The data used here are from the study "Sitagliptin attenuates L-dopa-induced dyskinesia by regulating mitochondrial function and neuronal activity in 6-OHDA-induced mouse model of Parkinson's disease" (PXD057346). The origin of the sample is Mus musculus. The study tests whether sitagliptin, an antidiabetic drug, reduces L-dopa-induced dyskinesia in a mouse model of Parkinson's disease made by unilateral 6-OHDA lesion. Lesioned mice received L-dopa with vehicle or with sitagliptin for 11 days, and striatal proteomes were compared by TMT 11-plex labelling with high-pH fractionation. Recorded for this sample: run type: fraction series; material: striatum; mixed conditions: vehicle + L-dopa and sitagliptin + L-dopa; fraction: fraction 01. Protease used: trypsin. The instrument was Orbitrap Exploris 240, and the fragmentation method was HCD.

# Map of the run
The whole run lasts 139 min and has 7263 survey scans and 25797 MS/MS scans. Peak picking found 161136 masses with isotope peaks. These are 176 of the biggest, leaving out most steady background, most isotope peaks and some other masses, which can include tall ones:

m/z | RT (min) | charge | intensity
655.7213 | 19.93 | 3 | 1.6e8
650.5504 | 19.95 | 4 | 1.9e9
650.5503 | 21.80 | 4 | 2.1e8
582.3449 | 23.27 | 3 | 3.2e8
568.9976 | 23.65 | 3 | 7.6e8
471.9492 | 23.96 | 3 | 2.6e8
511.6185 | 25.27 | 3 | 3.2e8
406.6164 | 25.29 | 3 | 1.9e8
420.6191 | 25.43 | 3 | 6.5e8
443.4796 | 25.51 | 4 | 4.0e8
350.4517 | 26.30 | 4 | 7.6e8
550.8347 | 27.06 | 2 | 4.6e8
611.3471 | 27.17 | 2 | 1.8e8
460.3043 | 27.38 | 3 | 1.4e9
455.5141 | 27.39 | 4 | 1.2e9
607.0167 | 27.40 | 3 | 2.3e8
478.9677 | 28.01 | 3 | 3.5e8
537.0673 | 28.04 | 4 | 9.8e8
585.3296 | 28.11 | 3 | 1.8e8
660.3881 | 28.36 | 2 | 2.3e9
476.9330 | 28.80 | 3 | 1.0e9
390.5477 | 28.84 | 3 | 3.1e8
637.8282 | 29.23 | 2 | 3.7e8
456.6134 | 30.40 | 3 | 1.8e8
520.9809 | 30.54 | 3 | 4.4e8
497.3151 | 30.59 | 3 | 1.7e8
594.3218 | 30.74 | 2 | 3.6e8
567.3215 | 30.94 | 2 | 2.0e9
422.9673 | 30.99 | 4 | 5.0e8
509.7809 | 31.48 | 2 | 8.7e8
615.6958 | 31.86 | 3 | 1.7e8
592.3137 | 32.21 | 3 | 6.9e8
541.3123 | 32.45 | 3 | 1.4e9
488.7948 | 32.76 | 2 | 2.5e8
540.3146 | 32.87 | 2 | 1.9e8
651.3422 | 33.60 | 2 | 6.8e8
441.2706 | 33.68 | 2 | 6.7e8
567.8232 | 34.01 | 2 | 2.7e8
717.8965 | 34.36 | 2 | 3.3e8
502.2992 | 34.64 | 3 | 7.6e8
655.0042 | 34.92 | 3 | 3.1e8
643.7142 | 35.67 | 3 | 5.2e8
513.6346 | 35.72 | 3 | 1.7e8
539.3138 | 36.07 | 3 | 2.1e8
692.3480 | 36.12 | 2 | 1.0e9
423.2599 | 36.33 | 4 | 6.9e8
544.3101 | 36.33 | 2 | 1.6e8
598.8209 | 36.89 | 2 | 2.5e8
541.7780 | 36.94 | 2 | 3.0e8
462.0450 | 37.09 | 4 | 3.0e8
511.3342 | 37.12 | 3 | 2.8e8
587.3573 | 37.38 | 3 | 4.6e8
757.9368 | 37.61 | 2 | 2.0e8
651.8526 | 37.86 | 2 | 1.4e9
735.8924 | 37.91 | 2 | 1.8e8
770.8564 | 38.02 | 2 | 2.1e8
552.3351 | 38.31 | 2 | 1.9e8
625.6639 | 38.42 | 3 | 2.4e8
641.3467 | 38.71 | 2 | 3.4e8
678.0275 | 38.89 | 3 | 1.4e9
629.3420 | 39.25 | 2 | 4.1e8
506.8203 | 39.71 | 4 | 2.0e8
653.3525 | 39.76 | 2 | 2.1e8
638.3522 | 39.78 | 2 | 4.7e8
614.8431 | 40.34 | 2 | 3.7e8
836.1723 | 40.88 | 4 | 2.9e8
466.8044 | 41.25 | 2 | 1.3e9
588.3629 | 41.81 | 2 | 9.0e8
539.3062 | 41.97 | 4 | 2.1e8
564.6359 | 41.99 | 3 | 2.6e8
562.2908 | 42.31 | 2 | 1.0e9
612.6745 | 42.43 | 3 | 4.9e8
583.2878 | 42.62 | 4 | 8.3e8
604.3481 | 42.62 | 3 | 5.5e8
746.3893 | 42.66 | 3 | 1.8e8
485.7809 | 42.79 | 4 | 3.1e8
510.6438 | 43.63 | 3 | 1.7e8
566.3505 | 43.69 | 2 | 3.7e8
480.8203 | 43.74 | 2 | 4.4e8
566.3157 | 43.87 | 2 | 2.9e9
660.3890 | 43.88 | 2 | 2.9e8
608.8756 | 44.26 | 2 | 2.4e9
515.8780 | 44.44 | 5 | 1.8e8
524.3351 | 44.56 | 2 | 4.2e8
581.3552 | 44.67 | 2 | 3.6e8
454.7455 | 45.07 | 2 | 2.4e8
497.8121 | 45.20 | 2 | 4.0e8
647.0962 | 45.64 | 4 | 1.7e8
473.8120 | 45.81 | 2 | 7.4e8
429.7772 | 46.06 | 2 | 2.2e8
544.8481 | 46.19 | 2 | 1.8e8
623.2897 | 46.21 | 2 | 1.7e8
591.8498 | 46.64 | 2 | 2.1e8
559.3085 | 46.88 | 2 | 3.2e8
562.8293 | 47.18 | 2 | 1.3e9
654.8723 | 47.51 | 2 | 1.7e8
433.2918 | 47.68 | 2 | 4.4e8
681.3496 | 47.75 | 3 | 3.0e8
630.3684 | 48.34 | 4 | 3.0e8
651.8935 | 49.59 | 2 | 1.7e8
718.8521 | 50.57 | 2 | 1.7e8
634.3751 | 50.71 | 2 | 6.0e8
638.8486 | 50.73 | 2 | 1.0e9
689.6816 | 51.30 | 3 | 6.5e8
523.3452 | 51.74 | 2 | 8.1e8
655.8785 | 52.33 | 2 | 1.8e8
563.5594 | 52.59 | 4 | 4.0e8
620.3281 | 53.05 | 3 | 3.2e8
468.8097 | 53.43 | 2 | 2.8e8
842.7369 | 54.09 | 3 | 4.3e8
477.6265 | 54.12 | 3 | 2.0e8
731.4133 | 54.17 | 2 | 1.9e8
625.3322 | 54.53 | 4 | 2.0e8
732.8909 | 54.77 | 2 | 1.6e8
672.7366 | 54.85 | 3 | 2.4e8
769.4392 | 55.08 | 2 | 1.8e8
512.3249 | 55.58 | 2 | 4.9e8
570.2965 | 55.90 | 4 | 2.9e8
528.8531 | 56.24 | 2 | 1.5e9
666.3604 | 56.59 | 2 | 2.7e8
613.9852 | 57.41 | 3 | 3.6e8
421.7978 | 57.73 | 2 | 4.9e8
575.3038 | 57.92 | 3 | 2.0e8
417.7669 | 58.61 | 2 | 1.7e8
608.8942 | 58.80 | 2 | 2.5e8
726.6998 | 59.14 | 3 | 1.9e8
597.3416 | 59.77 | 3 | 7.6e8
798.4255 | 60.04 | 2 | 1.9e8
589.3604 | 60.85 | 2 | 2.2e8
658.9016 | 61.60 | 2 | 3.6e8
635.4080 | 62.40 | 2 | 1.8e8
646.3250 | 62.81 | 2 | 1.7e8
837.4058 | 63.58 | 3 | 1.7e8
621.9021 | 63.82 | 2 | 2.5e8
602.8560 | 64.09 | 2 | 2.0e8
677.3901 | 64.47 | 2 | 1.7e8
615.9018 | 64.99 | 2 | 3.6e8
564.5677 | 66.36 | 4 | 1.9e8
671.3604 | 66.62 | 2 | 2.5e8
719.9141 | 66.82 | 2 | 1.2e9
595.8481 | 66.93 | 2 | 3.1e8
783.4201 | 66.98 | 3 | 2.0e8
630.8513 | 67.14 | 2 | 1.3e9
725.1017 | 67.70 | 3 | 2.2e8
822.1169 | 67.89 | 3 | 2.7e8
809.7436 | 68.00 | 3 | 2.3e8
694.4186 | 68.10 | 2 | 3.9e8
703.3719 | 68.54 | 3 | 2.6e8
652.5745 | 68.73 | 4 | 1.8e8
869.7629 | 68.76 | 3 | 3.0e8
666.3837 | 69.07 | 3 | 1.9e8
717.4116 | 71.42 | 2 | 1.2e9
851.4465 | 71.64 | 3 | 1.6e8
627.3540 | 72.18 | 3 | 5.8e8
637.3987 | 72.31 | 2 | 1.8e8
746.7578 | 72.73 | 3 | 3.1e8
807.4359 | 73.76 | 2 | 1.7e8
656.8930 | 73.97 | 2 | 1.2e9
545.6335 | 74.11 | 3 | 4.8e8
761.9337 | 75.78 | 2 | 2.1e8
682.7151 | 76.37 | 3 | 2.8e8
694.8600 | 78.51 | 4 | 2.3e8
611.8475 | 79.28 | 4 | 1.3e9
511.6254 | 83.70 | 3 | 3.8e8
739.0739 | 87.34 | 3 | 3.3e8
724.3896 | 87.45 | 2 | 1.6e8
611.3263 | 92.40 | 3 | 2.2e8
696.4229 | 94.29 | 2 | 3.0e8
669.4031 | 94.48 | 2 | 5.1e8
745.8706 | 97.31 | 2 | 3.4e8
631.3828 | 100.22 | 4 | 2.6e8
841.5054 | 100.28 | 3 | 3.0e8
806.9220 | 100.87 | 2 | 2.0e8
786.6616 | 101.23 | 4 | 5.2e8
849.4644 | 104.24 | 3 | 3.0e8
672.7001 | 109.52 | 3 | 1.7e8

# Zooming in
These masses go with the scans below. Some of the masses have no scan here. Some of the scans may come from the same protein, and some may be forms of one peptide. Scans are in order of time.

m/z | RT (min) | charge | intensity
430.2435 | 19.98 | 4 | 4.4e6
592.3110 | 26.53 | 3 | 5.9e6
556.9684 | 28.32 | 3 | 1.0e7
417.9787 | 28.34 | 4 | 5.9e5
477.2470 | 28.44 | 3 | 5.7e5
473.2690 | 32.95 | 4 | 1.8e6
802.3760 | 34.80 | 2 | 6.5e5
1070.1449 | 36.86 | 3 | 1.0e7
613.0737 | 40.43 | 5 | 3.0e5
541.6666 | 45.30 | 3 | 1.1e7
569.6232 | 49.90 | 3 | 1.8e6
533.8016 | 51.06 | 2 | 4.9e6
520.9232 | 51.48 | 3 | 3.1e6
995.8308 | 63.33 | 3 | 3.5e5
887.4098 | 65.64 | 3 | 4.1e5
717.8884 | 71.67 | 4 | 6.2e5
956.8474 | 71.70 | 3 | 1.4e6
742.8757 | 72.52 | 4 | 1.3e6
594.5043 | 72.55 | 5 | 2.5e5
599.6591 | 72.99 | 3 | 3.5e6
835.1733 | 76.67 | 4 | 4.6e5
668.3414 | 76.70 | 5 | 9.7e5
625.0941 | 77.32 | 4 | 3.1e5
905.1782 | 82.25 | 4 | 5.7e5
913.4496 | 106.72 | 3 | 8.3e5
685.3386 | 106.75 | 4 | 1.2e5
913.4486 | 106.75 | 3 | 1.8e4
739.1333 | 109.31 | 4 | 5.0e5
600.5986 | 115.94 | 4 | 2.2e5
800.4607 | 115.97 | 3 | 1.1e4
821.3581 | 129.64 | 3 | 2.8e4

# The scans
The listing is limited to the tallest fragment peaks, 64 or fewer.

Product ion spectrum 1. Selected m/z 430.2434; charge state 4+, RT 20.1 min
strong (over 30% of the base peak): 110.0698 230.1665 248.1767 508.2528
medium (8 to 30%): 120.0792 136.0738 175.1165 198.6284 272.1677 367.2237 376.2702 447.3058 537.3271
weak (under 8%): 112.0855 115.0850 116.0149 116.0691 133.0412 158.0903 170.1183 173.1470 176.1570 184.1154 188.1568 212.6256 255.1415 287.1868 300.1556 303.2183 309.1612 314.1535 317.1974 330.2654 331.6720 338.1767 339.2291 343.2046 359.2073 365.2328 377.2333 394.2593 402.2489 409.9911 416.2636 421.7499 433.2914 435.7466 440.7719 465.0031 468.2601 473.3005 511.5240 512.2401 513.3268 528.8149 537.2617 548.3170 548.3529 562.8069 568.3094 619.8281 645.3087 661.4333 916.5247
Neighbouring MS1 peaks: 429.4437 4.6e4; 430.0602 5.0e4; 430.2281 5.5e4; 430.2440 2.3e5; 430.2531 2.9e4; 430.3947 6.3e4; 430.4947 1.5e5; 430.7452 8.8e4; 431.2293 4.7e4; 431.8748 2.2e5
Rank 1: [TMT6plex]-YDHQQRLTAK[TMT6plex]
How sure: confident, 99%
Peak labels: 110.07 (Imm-H), 112.09 (Imm-R-NH3), 136.07 (Imm-Y), 230.17 (intact tag), 314.15 (b3-H2O 2+), 365.23 (a1), 376.27 (y1), 447.31 (y2), 473.30 (y6 2+), 508.25 (b2), 528.81 (y7-NH3 2+), 537.33 (y7 2+), 548.35 (y3), 645.31 (b3), 661.43 (y4)

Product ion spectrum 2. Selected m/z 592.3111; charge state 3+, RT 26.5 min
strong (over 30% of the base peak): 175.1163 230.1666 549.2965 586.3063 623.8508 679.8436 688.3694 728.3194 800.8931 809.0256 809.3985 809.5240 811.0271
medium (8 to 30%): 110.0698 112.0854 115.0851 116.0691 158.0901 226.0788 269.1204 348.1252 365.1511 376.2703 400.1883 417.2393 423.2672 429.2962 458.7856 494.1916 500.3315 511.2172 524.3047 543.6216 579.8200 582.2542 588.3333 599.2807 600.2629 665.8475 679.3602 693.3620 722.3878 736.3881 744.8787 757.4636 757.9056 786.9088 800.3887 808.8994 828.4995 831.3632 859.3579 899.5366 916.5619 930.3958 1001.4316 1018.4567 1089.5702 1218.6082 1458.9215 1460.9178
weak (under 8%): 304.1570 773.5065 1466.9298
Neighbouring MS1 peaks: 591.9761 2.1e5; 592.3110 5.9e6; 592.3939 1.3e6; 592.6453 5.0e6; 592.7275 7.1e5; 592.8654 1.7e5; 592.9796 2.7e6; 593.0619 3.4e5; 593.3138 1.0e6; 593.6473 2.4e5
Rank 1: ENREAQMAAK[TMT6plex]LER
How sure: confident, 99%
Peak labels: 112.09 (Imm-R-NH3), 158.09 (y1-NH3), 175.12 (y1), 226.08 (b2-H2O), 230.17 (intact tag), 304.16 (y2), 400.19 (b3), 417.24 (y3), 423.27 (y5 2+), 429.30 (internal-AK[TMT6plex]), 458.79 (y6 2+), 500.33 (internal-AAK[TMT6plex]), 511.22 (b4-H2O), 524.30 (y7 2+), 549.30 (y12 3+), 579.82 (y8-NH3 2+), 582.25 (b5-H2O), 586.31 (precursor-H2O 3+), 588.33 (y8 2+), 600.26 (b5), 623.85 (y9 2+), 679.36 (y10-H2O 2+), 679.84 (b10 2+), 688.37 (y10 2+), 728.32 (b6), 736.39 (b11 2+), 757.46 (y4-NH3), 757.91 (y11-NH3 2+), 828.50 (y5-NH3), 831.36 (a7), 859.36 (b7), 899.54 (y6-NH3), 916.56 (y6), 930.40 (b8), 1001.43 (b9)

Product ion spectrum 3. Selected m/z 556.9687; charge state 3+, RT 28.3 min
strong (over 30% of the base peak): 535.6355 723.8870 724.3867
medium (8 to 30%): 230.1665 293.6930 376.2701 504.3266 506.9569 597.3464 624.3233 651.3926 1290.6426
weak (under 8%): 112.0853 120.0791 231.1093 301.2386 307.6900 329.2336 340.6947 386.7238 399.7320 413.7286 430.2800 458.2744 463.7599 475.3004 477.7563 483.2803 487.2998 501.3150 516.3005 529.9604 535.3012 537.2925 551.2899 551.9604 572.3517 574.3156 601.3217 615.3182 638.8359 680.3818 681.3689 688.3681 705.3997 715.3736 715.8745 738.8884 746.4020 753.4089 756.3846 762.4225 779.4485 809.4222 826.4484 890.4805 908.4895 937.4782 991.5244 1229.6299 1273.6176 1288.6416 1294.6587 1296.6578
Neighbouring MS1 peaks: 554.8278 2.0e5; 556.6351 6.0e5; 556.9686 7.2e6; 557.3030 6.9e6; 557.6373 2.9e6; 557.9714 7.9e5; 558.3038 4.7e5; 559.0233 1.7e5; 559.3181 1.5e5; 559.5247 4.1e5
Rank 1: [TMT6plex]-VERM[Oxidation]EQFQK[TMT6plex]
How sure: confident, 99%
Peak labels: 112.09 (Imm-R-NH3), 120.08 (Imm-F), 230.17 (intact tag), 301.24 (a1), 307.69 (b3 2+), 329.23 (b1), 376.27 (y1), 430.28 (a2), 458.27 (b2), 487.30 (y2-NH3), 504.33 (y2), 535.64 (precursor-CH4SO 3+), 551.29 (precursor-NH3 3+), 597.35 (b3-NH3), 651.39 (y3), 762.42 (y4-NH3), 779.45 (y4), 826.45 (b5-CH4SO), 890.48 (y5-H2O), 908.49 (y5), 991.52 (y6-CH4SO), 1229.63 (b8-CH4SO)

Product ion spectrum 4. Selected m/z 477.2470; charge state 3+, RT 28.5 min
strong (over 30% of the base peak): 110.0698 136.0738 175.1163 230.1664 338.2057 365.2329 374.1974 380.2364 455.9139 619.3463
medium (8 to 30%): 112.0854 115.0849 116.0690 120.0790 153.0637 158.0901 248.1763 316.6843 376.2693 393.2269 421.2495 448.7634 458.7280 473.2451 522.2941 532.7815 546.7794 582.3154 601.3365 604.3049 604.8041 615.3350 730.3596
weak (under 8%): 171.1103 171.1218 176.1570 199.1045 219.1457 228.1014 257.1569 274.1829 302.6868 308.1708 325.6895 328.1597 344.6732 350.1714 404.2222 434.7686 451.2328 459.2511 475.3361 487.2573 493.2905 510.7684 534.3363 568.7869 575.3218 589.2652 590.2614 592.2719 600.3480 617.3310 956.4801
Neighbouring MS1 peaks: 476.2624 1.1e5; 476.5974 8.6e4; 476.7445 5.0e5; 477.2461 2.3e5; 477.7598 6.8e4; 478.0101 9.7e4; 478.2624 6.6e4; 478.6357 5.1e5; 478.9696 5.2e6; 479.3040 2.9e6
Rank 1: [TMT6plex]-YM[Oxidation]RDPTFVR
How sure: confident, 99%
Peak labels: 112.09 (Imm-R-NH3), 120.08 (Imm-F), 136.07 (Imm-Y), 158.09 (y1-NH3), 175.12 (y1), 230.17 (intact tag), 257.16 (y2-NH3), 274.18 (y2), 365.23 (a1), 393.23 (b1), 404.22 (y3-NH3), 421.25 (y3), 455.91 (precursor-CH4SO 3+), 522.29 (y4), 601.34 (y5-H2O), 619.35 (y5)

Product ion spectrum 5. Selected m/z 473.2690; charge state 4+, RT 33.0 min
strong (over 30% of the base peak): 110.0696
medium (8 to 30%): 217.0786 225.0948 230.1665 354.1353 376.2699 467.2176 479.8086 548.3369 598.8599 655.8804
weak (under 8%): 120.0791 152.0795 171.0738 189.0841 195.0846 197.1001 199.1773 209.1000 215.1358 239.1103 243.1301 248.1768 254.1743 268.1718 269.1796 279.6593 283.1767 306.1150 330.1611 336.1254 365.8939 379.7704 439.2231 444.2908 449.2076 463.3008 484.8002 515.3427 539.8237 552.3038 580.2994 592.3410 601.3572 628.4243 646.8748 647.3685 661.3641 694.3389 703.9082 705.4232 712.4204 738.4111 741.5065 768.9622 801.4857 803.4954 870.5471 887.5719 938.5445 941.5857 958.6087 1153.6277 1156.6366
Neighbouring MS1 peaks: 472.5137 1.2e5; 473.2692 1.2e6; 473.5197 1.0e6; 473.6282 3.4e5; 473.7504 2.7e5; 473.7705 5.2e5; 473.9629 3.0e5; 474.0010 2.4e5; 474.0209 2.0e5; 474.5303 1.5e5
Rank 1: HSELINTHAELLRK[TMT6plex]
How sure: confident, 99%
Peak labels: 110.07 (Imm-H), 189.08 (internal-SE-CO), 197.10 (a2), 209.10 (internal-HA), 215.14 (internal-EL-CO), 217.08 (internal-SE), 225.09 (b2), 230.17 (intact tag), 239.11 (internal-TH), 243.13 (internal-EL), 330.16 (internal-SEL), 336.13 (b3-H2O), 354.14 (b3), 365.89 (y7 3+), 376.27 (y1), 379.77 (y4 2+), 439.22 (a4), 444.29 (y5 2+), 449.21 (b4-H2O), 467.22 (b4), 479.81 (y6 2+), 515.34 (y2-NH3), 539.82 (y7-NH3 2+), 548.34 (y7 2+), 552.30 (a5), 580.30 (b5), 598.86 (y8 2+), 628.42 (y3-NH3), 646.87 (y9-H2O 2+), 647.37 (y9-NH3 2+), 655.88 (y9 2+), 694.34 (b6), 703.91 (y10-NH3 2+), 712.42 (y10 2+), 741.51 (y4-NH3), 768.96 (y11 2+), 870.55 (y5-NH3), 887.57 (y5), 941.59 (y6-NH3), 958.61 (y6)

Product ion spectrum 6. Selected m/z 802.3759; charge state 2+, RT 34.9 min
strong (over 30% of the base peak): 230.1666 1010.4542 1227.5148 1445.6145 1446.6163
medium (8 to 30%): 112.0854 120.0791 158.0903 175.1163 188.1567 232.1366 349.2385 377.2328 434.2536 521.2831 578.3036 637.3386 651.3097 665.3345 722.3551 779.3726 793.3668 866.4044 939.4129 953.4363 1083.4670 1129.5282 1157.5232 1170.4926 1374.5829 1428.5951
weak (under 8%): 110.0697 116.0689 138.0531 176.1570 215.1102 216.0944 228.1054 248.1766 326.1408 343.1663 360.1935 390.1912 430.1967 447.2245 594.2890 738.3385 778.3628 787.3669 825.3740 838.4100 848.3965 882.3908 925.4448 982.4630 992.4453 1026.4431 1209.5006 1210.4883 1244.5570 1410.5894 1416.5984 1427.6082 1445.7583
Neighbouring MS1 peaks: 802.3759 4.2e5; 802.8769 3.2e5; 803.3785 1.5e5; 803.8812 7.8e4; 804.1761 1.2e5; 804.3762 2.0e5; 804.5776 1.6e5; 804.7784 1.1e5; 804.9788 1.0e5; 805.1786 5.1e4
Rank 1: [TMT6plex]-FGSGSGGSSGFSQGR
How sure: confident, 99%
Peak labels: 112.09 (Imm-R-NH3), 120.08 (Imm-F), 158.09 (y1-NH3), 175.12 (y1), 215.11 (y2-NH3), 216.09 (internal-SQ), 230.17 (intact tag), 232.14 (y2), 343.17 (y3-NH3), 349.24 (a1), 360.19 (y3), 377.23 (b1), 430.20 (y4-NH3), 434.25 (b2), 447.22 (y4), 521.28 (b3), 578.30 (b4), 594.29 (y5), 637.34 (a5), 651.31 (y6), 665.33 (b5), 722.36 (b6), 738.34 (y7), 779.37 (b7), 793.37 (precursor-H2O 2+), 825.37 (y8), 838.41 (a8), 848.40 (b8-H2O), 866.40 (b8), 882.39 (y9), 925.44 (a9), 939.41 (y10), 953.44 (b9), 982.46 (a10), 992.45 (b10-H2O), 1010.45 (b10), 1026.44 (y11), 1083.47 (y12), 1129.53 (a11), 1157.52 (b11), 1170.49 (y13), 1209.50 (y14-H2O), 1210.49 (y14-NH3), 1227.51 (y14), 1244.56 (b12)

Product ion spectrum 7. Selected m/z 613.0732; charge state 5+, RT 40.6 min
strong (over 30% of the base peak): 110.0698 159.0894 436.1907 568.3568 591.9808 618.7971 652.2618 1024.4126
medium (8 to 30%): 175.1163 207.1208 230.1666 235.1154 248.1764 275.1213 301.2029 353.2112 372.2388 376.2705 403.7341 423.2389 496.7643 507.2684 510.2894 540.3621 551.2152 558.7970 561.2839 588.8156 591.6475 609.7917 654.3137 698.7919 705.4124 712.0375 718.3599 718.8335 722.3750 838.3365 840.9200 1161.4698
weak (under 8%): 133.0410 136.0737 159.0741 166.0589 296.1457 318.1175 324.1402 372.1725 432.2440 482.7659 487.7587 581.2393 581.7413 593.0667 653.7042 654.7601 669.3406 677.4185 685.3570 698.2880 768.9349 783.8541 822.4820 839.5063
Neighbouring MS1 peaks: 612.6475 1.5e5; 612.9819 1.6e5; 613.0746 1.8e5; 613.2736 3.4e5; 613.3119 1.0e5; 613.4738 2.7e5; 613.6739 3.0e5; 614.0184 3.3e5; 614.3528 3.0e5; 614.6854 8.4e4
Rank 1: [TMT6plex]-AAPVHTGEEDAEETPHHWWTDTC[Carbamidomethyl]R
How sure: confident, 99%
Peak labels: 110.07 (Imm-H), 133.04 (Imm-C(cam)), 159.07 (internal-TG), 159.09 (Imm-W), 175.12 (y1), 207.12 (internal-PH-CO), 230.17 (intact tag), 235.12 (internal-PH), 275.12 (internal-HH), 296.15 (internal-HW-CO), 301.20 (b1), 318.12 (y2-NH3), 324.14 (internal-HW), 353.21 (b5 2+), 372.17 (internal-PHH), 372.24 (b2), 403.73 (b6 2+), 423.24 (b7-H2O 2+), 432.24 (b7 2+), 436.19 (y3), 487.76 (b8-H2O 2+), 496.76 (b8 2+), 540.36 (a4), 551.22 (y4), 561.28 (b9 2+), 568.36 (b4), 581.24 (y8 2+), 581.74 (y8 2+ 13C), 609.79 (b10-H2O 2+), 618.80 (b10 2+), 652.26 (y5), 654.31 (b11 2+), 677.42 (a5), 698.29 (y10 2+), 698.79 (y10 2+ 13C), 705.41 (b5), 718.83 (b12 2+), 838.34 (y6), 1024.41 (y7), 1161.47 (y8)

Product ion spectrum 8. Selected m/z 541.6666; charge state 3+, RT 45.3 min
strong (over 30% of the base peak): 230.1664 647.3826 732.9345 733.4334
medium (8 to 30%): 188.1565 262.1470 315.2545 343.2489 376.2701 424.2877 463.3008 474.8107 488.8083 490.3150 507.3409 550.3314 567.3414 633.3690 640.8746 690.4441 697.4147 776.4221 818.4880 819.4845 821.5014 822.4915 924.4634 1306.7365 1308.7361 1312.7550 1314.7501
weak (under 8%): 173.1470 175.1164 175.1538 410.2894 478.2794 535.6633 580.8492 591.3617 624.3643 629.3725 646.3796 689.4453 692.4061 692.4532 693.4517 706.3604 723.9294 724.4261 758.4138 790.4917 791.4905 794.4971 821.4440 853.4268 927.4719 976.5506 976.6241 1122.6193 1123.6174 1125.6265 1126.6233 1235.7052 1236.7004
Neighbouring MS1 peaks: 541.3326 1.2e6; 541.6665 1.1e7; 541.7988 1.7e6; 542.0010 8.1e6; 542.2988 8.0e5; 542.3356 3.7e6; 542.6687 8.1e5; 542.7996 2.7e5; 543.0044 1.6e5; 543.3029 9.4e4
Rank 1: [TMT6plex]-LFK[TMT6plex]EPSSK[TMT6plex]
How sure: confident, 99%
Peak labels: 230.17 (intact tag), 315.25 (a1), 343.25 (b1), 376.27 (y1), 424.29 (b3 2+), 463.30 (y2), 488.81 (b4 2+), 490.32 (b2), 535.66 (precursor-H2O 3+), 550.33 (y3), 567.34 (y6 2+), 580.85 (b6 2+), 624.36 (b7 2+), 629.37 (y4-H2O), 640.87 (y7 2+), 647.38 (y4), 758.41 (y5-H2O), 776.42 (y5)

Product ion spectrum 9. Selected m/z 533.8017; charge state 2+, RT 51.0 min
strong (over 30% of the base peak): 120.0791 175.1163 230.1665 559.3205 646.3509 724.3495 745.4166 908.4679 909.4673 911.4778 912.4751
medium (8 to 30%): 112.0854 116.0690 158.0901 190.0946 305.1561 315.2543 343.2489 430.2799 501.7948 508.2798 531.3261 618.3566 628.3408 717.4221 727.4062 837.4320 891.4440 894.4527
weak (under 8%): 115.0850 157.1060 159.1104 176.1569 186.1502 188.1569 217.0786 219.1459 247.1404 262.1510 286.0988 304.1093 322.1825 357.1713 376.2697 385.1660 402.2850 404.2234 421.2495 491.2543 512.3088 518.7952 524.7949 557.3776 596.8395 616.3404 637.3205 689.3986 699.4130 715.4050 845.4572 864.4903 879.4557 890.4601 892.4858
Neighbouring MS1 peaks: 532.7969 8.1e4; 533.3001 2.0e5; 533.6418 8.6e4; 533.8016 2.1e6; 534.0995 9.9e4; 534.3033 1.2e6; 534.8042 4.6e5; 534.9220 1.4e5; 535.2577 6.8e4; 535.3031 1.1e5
Rank 1: [TMT6plex]-LSESVFR
How sure: confident, 99%
Peak labels: 112.09 (Imm-R-NH3), 120.08 (Imm-F), 157.11 (y1-H2O), 158.09 (y1-NH3), 175.12 (y1), 217.08 (internal-SE), 219.15 (internal-VF-CO), 230.17 (intact tag), 247.14 (internal-VF), 286.10 (internal-SES-H2O), 304.11 (internal-SES), 305.16 (y2-NH3), 315.25 (a1), 322.18 (y2), 343.25 (b1), 402.29 (a2), 404.22 (y3-NH3), 421.25 (y3), 430.28 (b2), 491.25 (y4-NH3), 508.28 (y4), 524.79 (precursor-H2O 2+), 531.33 (a3), 559.32 (b3), 618.36 (a4), 628.34 (b4-H2O), 637.32 (y5), 646.35 (b4), 717.42 (a5), 724.35 (y6), 727.41 (b5-H2O), 745.42 (b5), 864.49 (a6), 892.49 (b6)

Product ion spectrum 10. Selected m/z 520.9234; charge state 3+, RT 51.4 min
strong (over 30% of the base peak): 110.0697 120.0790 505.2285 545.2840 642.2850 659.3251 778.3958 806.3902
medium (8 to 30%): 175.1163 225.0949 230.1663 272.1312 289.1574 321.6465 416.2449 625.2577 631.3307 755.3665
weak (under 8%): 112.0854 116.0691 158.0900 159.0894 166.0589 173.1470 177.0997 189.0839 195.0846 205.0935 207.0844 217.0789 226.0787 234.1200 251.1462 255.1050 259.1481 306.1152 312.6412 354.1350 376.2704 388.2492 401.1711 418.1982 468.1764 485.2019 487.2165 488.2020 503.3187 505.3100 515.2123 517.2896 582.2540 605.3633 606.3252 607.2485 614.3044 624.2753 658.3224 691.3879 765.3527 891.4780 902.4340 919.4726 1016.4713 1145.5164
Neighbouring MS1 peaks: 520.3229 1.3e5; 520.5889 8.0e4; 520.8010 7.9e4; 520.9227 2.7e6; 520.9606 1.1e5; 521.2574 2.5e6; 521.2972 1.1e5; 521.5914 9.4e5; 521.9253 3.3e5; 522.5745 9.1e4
Rank 1: [TMT6plex]-WENFIHSENR
How sure: confident, 99%
Peak labels: 110.07 (Imm-H), 112.09 (Imm-R-NH3), 120.08 (Imm-F), 158.09 (y1-NH3), 159.09 (Imm-W), 175.12 (y1), 189.08 (internal-SE-CO), 207.08 (internal-HS-H2O), 217.08 (internal-SE), 225.09 (internal-HS), 230.17 (intact tag), 251.15 (internal-IH), 272.13 (y2-NH3), 289.16 (y2), 312.64 (y5-H2O 2+), 321.65 (y5 2+), 354.14 (internal-HSE), 388.25 (a1), 401.17 (y3-NH3), 416.24 (b1), 418.20 (y3), 468.18 (internal-HSEN), 487.22 (y4-H2O), 488.20 (y4-NH3), 505.23 (y4), 517.29 (a2), 545.28 (b2), 624.28 (y5-H2O), 625.26 (y5-NH3), 631.33 (a3), 642.29 (y5), 659.33 (b3), 755.37 (y6), 778.40 (a4), 806.39 (b4), 891.48 (a5), 902.43 (y7), 919.47 (b5), 1016.47 (y8), 1145.52 (y9)

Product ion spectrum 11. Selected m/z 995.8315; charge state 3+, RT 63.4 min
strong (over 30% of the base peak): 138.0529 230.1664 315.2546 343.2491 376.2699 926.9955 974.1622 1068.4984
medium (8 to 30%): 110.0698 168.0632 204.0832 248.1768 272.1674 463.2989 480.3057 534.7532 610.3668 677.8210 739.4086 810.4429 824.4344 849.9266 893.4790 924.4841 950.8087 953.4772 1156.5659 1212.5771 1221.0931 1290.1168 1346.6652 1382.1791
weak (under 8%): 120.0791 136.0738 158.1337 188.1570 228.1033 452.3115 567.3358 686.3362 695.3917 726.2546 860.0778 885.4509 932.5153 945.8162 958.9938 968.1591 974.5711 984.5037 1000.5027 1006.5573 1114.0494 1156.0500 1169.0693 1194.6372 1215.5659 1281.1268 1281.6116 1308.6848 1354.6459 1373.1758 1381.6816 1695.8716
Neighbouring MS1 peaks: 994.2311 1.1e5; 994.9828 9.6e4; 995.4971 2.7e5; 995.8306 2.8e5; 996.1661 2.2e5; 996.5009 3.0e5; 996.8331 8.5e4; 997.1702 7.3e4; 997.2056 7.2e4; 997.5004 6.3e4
Rank 1: [TMT6plex]-LHSQEEDFRLQNSTLM[Oxidation]AEFSK[TMT6plex] via the M+1 peak
How sure: confident, 99%
Peak labels: 110.07 (Imm-H), 120.08 (Imm-F), 230.17 (intact tag), 315.25 (a1), 343.25 (b1), 376.27 (y1), 452.31 (a2), 463.30 (y2), 480.31 (b2), 534.75 (b7 2+), 567.34 (b3), 610.37 (y3), 677.82 (b9-NH3 2+), 686.34 (b9 2+), 695.39 (b4), 739.41 (y4), 810.44 (y5), 824.43 (b5), 893.48 (y6-CH4SO), 927.00 (y14-CH4SO 2+), 953.48 (b6), 958.99 (y14 2+), 974.16 (precursor-CH4SO 3+), 1006.56 (y7-CH4SO), 1068.50 (b7), 1194.64 (y9-CH4SO), 1215.57 (b8), 1308.68 (y10-CH4SO), 1354.65 (b9-NH3)

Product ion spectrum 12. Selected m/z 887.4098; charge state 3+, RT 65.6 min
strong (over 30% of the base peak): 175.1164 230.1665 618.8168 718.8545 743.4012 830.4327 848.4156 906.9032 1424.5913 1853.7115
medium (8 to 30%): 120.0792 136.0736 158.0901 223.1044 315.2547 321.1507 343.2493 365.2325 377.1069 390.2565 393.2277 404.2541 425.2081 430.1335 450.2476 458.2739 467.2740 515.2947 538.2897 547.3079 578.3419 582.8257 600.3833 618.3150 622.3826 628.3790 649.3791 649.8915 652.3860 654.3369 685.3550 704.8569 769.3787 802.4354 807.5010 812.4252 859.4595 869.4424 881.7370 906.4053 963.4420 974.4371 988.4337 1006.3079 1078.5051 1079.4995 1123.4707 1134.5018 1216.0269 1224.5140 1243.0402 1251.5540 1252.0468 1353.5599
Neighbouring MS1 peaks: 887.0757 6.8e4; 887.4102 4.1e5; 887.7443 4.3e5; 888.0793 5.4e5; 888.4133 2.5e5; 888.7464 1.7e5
Rank 1: [TMT6plex]-YGK[TMT6plex]PGC[Carbamidomethyl]N[Deamidated]AETC[Carbamidomethyl]DYFLSYR
How sure: confident, 98%
Peak labels: 120.08 (Imm-F), 136.07 (Imm-Y), 158.09 (y1-NH3), 175.12 (y1), 230.17 (intact tag), 321.15 (y2-NH3), 365.23 (a1), 377.11 (internal-TC[Carbamidomethyl]D), 393.23 (b1), 404.25 (b3 2+), 425.21 (y3), 430.13 (internal-PGC[Carbamidomethyl]N[Deamidated]), 450.25 (b2), 538.29 (y4), 618.82 (b7 2+), 654.34 (b8 2+), 685.36 (y5), 718.85 (b9 2+), 769.38 (b10 2+), 807.50 (b3), 848.42 (y6), 881.74 (precursor-NH3 3+), 906.90 (b12 2+), 963.44 (y7), 988.43 (b13 2+), 1123.47 (y8), 1134.50 (y17 2+), 1224.51 (y9), 1353.56 (y10), 1424.59 (y11), 1853.71 (y15)

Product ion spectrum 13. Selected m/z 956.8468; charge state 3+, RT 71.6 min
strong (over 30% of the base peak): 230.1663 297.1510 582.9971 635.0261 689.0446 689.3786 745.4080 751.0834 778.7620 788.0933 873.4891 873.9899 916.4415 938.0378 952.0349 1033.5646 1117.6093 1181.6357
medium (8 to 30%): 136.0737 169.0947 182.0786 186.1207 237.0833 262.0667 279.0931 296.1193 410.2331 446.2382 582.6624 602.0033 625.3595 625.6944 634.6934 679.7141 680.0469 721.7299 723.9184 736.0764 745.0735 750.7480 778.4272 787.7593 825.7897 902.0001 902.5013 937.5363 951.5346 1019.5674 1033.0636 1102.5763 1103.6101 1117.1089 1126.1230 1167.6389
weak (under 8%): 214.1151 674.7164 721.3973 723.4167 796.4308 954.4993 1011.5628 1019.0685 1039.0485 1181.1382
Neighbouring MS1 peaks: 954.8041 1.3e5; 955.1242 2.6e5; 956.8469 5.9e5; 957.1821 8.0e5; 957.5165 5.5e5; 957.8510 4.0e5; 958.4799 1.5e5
Rank 1: [TMT6plex]-TDNQLDK[TMT6plex]K[TMT6plex]DGVYPAQLVNY
How sure: confident, 99%
Peak labels: 136.07 (Imm-Y), 182.08 (y1), 230.17 (intact tag), 279.09 (y2-NH3), 296.12 (y2), 446.24 (b2), 873.49 (b9 2+), 873.99 (b9 2+ 13C), 902.00 (b10 2+), 902.50 (b10 2+ 13C), 916.44 (b6), 951.53 (b11 2+), 952.03 (b11 2+ 13C), 1033.06 (b12 2+), 1117.11 (b14 2+), 1181.14 (b15 2+)

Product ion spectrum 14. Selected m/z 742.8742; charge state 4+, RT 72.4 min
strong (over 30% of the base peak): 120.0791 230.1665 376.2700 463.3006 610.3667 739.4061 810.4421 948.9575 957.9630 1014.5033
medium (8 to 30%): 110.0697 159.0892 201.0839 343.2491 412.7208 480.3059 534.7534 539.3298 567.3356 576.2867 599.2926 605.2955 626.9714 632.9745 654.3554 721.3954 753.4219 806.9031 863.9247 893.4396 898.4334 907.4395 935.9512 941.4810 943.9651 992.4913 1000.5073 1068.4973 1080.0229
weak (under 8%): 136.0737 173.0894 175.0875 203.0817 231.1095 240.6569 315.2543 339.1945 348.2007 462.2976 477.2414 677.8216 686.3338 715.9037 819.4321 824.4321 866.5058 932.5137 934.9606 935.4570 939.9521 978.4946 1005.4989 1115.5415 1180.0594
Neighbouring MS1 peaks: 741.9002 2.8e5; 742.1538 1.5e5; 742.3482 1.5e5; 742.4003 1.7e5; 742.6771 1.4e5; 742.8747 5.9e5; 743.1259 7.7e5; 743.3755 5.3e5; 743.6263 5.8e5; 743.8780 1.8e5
Rank 1: [TMT6plex]-LHSQEEDFRLQNSTLMAEFSK[TMT6plex]
How sure: confident, 99%
Peak labels: 110.07 (Imm-H), 120.08 (Imm-F), 173.09 (internal-AE-CO), 175.09 (internal-MA-CO), 201.08 (internal-AE), 203.08 (internal-MA), 230.17 (intact tag), 240.66 (b2 2+), 315.25 (a1), 339.19 (b4-H2O 2+), 343.25 (b1), 348.20 (b4 2+), 376.27 (y1), 412.72 (b5 2+), 462.30 (b2-H2O), 463.30 (y2), 477.24 (b6 2+), 480.31 (b2), 534.75 (b7 2+), 567.34 (b3), 576.29 (b12 3+), 605.30 (b13 3+), 610.37 (y3), 677.82 (b9-NH3 2+), 686.33 (b9 2+), 721.40 (y4-H2O), 739.41 (y4), 806.90 (b11 2+), 810.44 (y5), 824.43 (b5), 863.92 (b12 2+), 898.43 (b13-H2O 2+), 907.44 (b13 2+), 935.46 (b6-H2O), 941.48 (y6), 948.96 (b14-H2O 2+), 957.96 (b14 2+), 1005.50 (b15-H2O 2+), 1014.50 (b15 2+), 1068.50 (b7), 1080.02 (b16 2+), 1115.54 (b17 2+), 1180.06 (b18 2+)

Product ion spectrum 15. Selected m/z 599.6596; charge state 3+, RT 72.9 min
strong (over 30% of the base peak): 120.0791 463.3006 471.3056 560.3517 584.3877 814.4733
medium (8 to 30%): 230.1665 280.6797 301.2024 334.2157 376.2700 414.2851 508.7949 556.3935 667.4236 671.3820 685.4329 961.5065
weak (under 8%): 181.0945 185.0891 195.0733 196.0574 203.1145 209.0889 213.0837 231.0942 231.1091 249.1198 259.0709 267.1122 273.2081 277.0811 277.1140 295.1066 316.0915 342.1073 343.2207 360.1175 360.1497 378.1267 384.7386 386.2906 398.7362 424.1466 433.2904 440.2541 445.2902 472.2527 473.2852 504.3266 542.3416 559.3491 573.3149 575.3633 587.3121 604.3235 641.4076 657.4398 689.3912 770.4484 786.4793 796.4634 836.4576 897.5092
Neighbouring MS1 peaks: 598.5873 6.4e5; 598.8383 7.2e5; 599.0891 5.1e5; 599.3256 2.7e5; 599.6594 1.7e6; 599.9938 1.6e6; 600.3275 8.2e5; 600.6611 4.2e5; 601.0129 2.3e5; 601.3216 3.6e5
Rank 1: [TMT6plex]-ALGITEM[Oxidation]FEPSK[TMT6plex]
How sure: confident, 99%
Peak labels: 120.08 (Imm-F), 185.09 (internal-PS), 213.08 (internal-TE-H2O), 230.17 (intact tag), 231.09 (internal-TE), 249.12 (internal-FE-CO), 259.07 (internal-EM[Oxidation]-H2O), 267.11 (internal-M[Oxidation]F-CO), 273.21 (a1), 277.08 (internal-EM[Oxidation]), 277.11 (internal-FE), 280.68 (y3 2+), 295.11 (internal-M[Oxidation]F), 301.20 (b1), 360.12 (internal-TEM[Oxidation]-H2O), 376.27 (y1), 378.13 (internal-TEM[Oxidation]), 386.29 (a2), 414.29 (b2), 424.15 (internal-EM[Oxidation]F), 445.29 (y2-H2O), 463.30 (y2), 471.31 (b3), 542.34 (y3-H2O), 556.39 (a4), 560.35 (y3), 584.39 (b4), 657.44 (a5), 667.42 (b5-H2O), 671.38 (y4-H2O), 685.43 (b5), 689.39 (y4), 786.48 (a6), 796.46 (b6-H2O), 814.47 (b6), 836.46 (y5), 897.51 (b7-CH4SO), 961.51 (b7)

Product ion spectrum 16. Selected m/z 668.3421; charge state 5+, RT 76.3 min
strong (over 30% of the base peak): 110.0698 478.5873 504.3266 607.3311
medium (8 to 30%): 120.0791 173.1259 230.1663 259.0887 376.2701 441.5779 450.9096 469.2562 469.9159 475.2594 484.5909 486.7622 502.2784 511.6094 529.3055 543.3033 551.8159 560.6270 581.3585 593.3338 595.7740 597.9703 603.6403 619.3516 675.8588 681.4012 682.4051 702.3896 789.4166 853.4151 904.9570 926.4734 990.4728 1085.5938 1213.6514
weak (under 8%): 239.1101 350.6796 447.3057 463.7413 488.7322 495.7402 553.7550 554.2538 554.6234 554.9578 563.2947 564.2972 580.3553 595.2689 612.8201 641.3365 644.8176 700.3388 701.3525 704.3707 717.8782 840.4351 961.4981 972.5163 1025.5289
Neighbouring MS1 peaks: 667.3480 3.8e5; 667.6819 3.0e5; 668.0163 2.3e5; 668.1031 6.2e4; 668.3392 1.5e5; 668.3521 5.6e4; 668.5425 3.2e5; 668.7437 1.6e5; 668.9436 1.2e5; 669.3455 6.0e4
Rank 1: [TMT6plex]-TRELENLQHTVEELQAQVHSM[Oxidation]DGAK[TMT6plex]
How sure: confident, 99%
Peak labels: 110.07 (Imm-H), 230.17 (intact tag), 239.11 (internal-HT), 259.09 (internal-EE), 376.27 (y1), 447.31 (y2), 450.91 (b9 3+), 463.74 (y7-CH4SO 2+), 484.59 (b10 3+), 486.76 (b6 2+), 495.74 (y7 2+), 504.33 (y3), 543.30 (b7 2+), 560.63 (b12 3+), 603.64 (b13 3+), 607.33 (b8 2+), 612.82 (y10-CH4SO 2+), 619.35 (y4), 641.34 (b14 3+), 644.82 (y10 2+), 675.86 (b9 2+), 700.34 (y11-NH3 2+), 702.39 (y5-CH4SO), 789.42 (y6-CH4SO), 840.44 (b12 2+), 853.42 (y6), 904.96 (b13 2+), 926.47 (y7-CH4SO), 961.50 (b14 2+), 972.52 (b6), 990.47 (y7), 1025.53 (b15 2+), 1085.59 (b7), 1213.65 (b8)

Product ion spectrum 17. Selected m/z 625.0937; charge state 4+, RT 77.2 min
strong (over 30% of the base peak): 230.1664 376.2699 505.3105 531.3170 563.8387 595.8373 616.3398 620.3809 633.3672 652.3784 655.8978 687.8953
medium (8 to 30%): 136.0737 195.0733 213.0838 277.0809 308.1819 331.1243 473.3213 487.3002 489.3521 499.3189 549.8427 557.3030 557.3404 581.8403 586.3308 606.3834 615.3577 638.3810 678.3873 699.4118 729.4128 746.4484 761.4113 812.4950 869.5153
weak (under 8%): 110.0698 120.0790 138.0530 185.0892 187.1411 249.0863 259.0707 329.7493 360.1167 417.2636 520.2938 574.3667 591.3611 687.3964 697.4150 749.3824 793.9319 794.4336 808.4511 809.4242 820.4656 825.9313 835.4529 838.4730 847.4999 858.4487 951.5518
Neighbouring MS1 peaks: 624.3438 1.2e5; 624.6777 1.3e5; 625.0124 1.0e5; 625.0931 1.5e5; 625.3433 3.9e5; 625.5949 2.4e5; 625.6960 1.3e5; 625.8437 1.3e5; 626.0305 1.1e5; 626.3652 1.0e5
Rank 1: [TMT6plex]-K[TMT6plex]VM[Oxidation]LDELAM[Oxidation]ETLQEK[TMT6plex]
How sure: confident, 99%
Peak labels: 230.17 (intact tag), 249.09 (internal-M[Oxidation]E-CO), 259.07 (internal-M[Oxidation]E-H2O), 277.08 (internal-M[Oxidation]E), 308.18 (y3-H2O 2+), 376.27 (y1), 417.26 (b3 2+), 487.30 (y2-H2O), 505.31 (y2), 531.32 (b5 2+), 595.84 (b6 2+), 615.36 (y3-H2O), 616.34 (y3-NH3), 633.37 (y3), 652.38 (b7 2+), 687.90 (b8 2+), 746.45 (y4), 761.41 (b9 2+), 825.93 (b10 2+), 847.50 (y5)

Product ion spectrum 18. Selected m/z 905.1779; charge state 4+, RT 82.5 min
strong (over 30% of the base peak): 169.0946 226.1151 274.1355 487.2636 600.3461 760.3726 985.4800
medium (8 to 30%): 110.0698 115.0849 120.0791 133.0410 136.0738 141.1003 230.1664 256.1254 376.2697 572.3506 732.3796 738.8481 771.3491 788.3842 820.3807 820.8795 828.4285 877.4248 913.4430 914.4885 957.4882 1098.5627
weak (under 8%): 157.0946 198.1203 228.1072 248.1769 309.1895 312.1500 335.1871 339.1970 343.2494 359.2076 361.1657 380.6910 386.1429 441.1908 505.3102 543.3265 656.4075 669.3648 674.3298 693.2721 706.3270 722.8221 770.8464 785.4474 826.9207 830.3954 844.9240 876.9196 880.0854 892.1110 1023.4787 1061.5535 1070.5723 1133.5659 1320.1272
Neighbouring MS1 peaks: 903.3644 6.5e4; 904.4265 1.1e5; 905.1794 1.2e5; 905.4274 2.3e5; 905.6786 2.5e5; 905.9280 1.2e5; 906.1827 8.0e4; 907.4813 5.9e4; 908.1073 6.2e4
Rank 1: [TMT6plex]-EQIC[Carbamidomethyl]PQIPVDEHDM[Oxidation]K[TMT6plex]VDEVLYEDSPAS
How sure: fairly confident, 90%
Peak labels: 110.07 (Imm-H), 133.04 (Imm-C(cam)), 136.07 (Imm-Y), 141.10 (internal-PA-CO), 169.09 (internal-PA), 198.12 (internal-PQ-CO), 226.12 (internal-PQ), 230.17 (intact tag), 256.13 (y3-H2O), 274.14 (y3), 312.15 (internal-PVD), 339.20 (internal-PQI), 359.21 (b1), 361.17 (y4), 386.14 (internal-C[Carbamidomethyl]PQ), 441.19 (internal-PVDE), 487.26 (b2), 572.35 (a3), 600.35 (b3), 693.27 (internal-PVDEHD), 732.38 (a4), 760.37 (b4), 880.09 (b18 3+), 957.49 (a6), 985.48 (b6), 1070.57 (a7), 1098.56 (b7)

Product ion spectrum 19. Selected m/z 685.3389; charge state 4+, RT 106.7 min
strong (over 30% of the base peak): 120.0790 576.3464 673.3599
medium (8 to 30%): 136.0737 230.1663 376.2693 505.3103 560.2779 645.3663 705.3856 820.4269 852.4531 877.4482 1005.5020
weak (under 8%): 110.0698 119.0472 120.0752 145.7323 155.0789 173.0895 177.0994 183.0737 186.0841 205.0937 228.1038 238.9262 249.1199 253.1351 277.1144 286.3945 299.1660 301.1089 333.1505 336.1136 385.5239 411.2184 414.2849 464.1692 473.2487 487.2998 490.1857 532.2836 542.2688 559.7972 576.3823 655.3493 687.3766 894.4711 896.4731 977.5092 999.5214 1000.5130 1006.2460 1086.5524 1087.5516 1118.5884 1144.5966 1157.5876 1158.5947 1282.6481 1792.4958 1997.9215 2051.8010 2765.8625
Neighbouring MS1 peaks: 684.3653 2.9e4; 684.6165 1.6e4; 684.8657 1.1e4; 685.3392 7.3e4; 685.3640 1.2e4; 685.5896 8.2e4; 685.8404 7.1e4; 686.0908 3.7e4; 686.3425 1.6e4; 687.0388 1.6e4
Rank 1: [TMT6plex]-GGESIFGQLYGDQASFFEAEK[TMT6plex]
How sure: confident, 99%
Peak labels: 120.08 (Imm-F), 136.07 (Imm-Y), 177.10 (internal-FG-CO), 186.08 (internal-GQ), 205.09 (internal-FG), 230.17 (intact tag), 249.12 (internal-FE-CO), 277.11 (internal-FE), 299.17 (internal-GQL), 301.11 (internal-GDQ), 333.15 (internal-FGQ), 336.11 (internal-YGD), 376.27 (y1), 464.17 (internal-YGDQ), 473.25 (b3), 487.30 (y2-H2O), 505.31 (y2), 532.28 (a4), 542.27 (b4-H2O), 560.28 (b4), 576.35 (y3), 645.37 (a5), 655.35 (b5-H2O), 673.36 (b5), 687.38 (y4-H2O), 705.39 (y4), 820.43 (b6), 852.45 (y5), 877.45 (b7), 977.51 (a8), 999.52 (y6), 1005.50 (b8), 1086.55 (y7), 1118.59 (b9), 1157.59 (y8), 1158.59 (y8 13C)

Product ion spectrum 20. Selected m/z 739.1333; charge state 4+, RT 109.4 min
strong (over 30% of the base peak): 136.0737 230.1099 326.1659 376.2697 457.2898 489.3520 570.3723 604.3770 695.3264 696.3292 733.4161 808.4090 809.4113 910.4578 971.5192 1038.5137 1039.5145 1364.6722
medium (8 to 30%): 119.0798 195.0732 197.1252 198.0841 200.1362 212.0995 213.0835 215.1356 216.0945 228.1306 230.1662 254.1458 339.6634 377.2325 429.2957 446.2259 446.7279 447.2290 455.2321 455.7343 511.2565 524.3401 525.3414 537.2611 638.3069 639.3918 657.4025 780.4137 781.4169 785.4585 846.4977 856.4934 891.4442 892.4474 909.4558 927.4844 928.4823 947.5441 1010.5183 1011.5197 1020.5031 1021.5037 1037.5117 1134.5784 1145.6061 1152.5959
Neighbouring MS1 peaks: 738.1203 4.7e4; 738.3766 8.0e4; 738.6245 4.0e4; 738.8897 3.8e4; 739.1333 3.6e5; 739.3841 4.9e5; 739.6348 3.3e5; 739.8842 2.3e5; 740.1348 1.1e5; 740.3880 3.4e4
Rank 1: no confident match

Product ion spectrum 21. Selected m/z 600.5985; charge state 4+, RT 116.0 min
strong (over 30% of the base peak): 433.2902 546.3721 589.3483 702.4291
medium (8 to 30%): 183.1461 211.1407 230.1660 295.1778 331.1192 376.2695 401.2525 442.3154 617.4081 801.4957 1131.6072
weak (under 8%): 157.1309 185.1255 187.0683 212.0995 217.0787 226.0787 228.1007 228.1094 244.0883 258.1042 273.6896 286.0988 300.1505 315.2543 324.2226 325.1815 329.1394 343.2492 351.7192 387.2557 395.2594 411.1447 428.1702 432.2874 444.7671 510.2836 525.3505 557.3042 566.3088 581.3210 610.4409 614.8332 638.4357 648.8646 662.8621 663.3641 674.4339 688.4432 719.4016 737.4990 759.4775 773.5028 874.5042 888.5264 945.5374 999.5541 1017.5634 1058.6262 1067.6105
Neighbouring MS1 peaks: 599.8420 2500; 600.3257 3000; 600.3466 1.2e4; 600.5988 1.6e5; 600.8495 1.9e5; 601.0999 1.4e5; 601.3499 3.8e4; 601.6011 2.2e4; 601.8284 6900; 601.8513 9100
Rank 1: [TMT6plex]-IVM[Oxidation]LVSENPLLADAAALGK[TMT6plex]
How sure: confident, 99%
Peak labels: 157.13 (internal-LA-CO), 183.15 (internal-PL-CO), 185.13 (internal-LA), 187.07 (internal-AD), 211.14 (internal-PL), 212.10 (internal-NP), 217.08 (internal-SE), 226.08 (internal-EN-H2O), 230.17 (intact tag), 244.09 (internal-EN), 258.10 (internal-ADA), 273.69 (y3 2+), 300.15 (internal-LAD), 315.25 (a1), 324.22 (internal-PLL), 325.18 (internal-NPL), 329.14 (internal-ADAA), 331.12 (internal-SEN), 343.25 (b1), 376.27 (y1), 395.26 (internal-PLLA), 428.17 (internal-SENP), 433.29 (y2), 442.32 (b2), 510.28 (internal-PLLAD), 525.35 (b3-CH4SO), 546.37 (y3), 581.32 (internal-PLLADA), 589.35 (b3), 617.41 (y4), 638.44 (b4-CH4SO), 674.43 (a4), 688.44 (y5), 702.43 (b4), 737.50 (b5-CH4SO), 759.48 (y6), 773.50 (a5), 801.50 (b5), 874.50 (y7), 888.53 (b6), 945.54 (y8), 999.55 (b7-H2O), 1017.56 (b7), 1058.63 (y9), 1067.61 (b8-CH4SO), 1131.61 (b8)

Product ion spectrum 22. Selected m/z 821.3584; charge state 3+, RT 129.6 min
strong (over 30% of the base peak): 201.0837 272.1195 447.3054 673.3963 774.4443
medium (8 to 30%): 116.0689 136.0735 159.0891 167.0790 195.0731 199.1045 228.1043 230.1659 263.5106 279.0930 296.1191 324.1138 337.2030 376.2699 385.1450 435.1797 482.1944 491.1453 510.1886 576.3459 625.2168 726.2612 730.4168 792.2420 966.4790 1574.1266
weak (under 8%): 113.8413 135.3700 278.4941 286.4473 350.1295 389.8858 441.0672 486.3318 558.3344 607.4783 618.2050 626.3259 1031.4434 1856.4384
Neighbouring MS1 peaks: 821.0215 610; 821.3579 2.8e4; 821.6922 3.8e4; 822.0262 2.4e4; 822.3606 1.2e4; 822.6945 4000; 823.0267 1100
Rank 1: unknown

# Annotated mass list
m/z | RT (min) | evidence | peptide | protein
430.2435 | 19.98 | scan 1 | [TMT6plex]-YDHQQRLTAK[TMT6plex] | Csnk2a2
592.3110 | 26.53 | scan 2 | ENREAQMAAK[TMT6plex]LER | Stmn1
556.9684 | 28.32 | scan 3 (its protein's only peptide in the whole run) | [TMT6plex]-VERM[Oxidation]EQFQK[TMT6plex] | Cdc37 (rests on one peptide)
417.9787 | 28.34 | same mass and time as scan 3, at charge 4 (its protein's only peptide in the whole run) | [TMT6plex]-VERM[Oxidation]EQFQK[TMT6plex] | Cdc37 (rests on one peptide)
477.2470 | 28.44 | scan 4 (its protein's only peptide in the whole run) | [TMT6plex]-YM[Oxidation]RDPTFVR | Ddx20 (rests on one peptide)
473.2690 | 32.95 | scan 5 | HSELINTHAELLRK[TMT6plex] | Hip1r
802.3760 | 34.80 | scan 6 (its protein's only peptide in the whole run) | [TMT6plex]-FGSGSGGSSGFSQGR | Hrnr, a contaminant (rests on one peptide)
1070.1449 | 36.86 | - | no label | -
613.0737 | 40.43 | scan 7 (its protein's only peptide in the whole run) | [TMT6plex]-AAPVHTGEEDAEETPHHWWTDTC[Carbamidomethyl]R | Pop1 (rests on one peptide)
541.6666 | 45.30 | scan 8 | [TMT6plex]-LFK[TMT6plex]EPSSK[TMT6plex] | Camsap1
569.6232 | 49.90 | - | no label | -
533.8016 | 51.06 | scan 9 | [TMT6plex]-LSESVFR | Hip1r
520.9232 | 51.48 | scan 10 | [TMT6plex]-WENFIHSENR | Csnk2a2
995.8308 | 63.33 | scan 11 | [TMT6plex]-LHSQEEDFRLQNSTLM[Oxidation]AEFSK[TMT6plex] via the M+1 peak | Gripap1
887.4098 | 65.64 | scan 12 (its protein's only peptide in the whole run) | [TMT6plex]-YGK[TMT6plex]PGC[Carbamidomethyl]N[Deamidated]AETC[Carbamidomethyl]DYFLSYR | Frrs1l (rests on one peptide)
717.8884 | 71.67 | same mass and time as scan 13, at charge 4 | [TMT6plex]-TDNQLDK[TMT6plex]K[TMT6plex]DGVYPAQLVNY | Hip1r
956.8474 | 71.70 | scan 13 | [TMT6plex]-TDNQLDK[TMT6plex]K[TMT6plex]DGVYPAQLVNY | Hip1r
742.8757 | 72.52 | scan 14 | [TMT6plex]-LHSQEEDFRLQNSTLMAEFSK[TMT6plex] | Gripap1
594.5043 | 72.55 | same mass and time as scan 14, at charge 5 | [TMT6plex]-LHSQEEDFRLQNSTLMAEFSK[TMT6plex] | Gripap1
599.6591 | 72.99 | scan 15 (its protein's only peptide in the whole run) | [TMT6plex]-ALGITEM[Oxidation]FEPSK[TMT6plex] | Serpine2 (rests on one peptide)
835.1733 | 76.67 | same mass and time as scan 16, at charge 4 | [TMT6plex]-TRELENLQHTVEELQAQVHSM[Oxidation]DGAK[TMT6plex] | Gripap1
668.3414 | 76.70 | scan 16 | [TMT6plex]-TRELENLQHTVEELQAQVHSM[Oxidation]DGAK[TMT6plex] | Gripap1
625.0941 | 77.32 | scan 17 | [TMT6plex]-K[TMT6plex]VM[Oxidation]LDELAM[Oxidation]ETLQEK[TMT6plex] | Gripap1
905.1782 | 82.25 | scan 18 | [TMT6plex]-EQIC[Carbamidomethyl]PQIPVDEHDM[Oxidation]K[TMT6plex]VDEVLYEDSPAS | Mthfs
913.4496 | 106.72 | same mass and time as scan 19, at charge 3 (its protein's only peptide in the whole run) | [TMT6plex]-GGESIFGQLYGDQASFFEAEK[TMT6plex] | Ppil4 (rests on one peptide)
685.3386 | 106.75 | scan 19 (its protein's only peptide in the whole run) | [TMT6plex]-GGESIFGQLYGDQASFFEAEK[TMT6plex] | Ppil4 (rests on one peptide)
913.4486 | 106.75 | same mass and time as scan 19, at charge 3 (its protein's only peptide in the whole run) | [TMT6plex]-GGESIFGQLYGDQASFFEAEK[TMT6plex] | Ppil4 (rests on one peptide)
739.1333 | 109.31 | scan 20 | no label | -
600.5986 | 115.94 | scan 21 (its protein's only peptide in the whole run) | [TMT6plex]-IVM[Oxidation]LVSENPLLADAAALGK[TMT6plex] | Ankmy2 (rests on one peptide)
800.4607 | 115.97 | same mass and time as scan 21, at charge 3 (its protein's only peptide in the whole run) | [TMT6plex]-IVM[Oxidation]LVSENPLLADAAALGK[TMT6plex] | Ankmy2 (rests on one peptide)
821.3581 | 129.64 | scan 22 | no label | -

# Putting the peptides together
- Scans 1 and 10: 2 peptides of Casein kinase II subunit alpha' (Csnk2a2, O54833). These scans cover residues 282-291 and 308-317 of its 350 residues.
- Scans 5, 9 and 13: 3 peptides of Huntingtin-interacting protein 1-related protein (Hip1r, Q9JKY5). These scans cover residues 189-195, 454-467 and 1050-1068 of its 1068 residues.
- Scans 11, 14, 16 and 17: 3 peptides of GRIP1-associated protein 1 (Gripap1, Q8VD04). These scans cover residues 82-102, 395-409 and 463-487 of its 806 residues.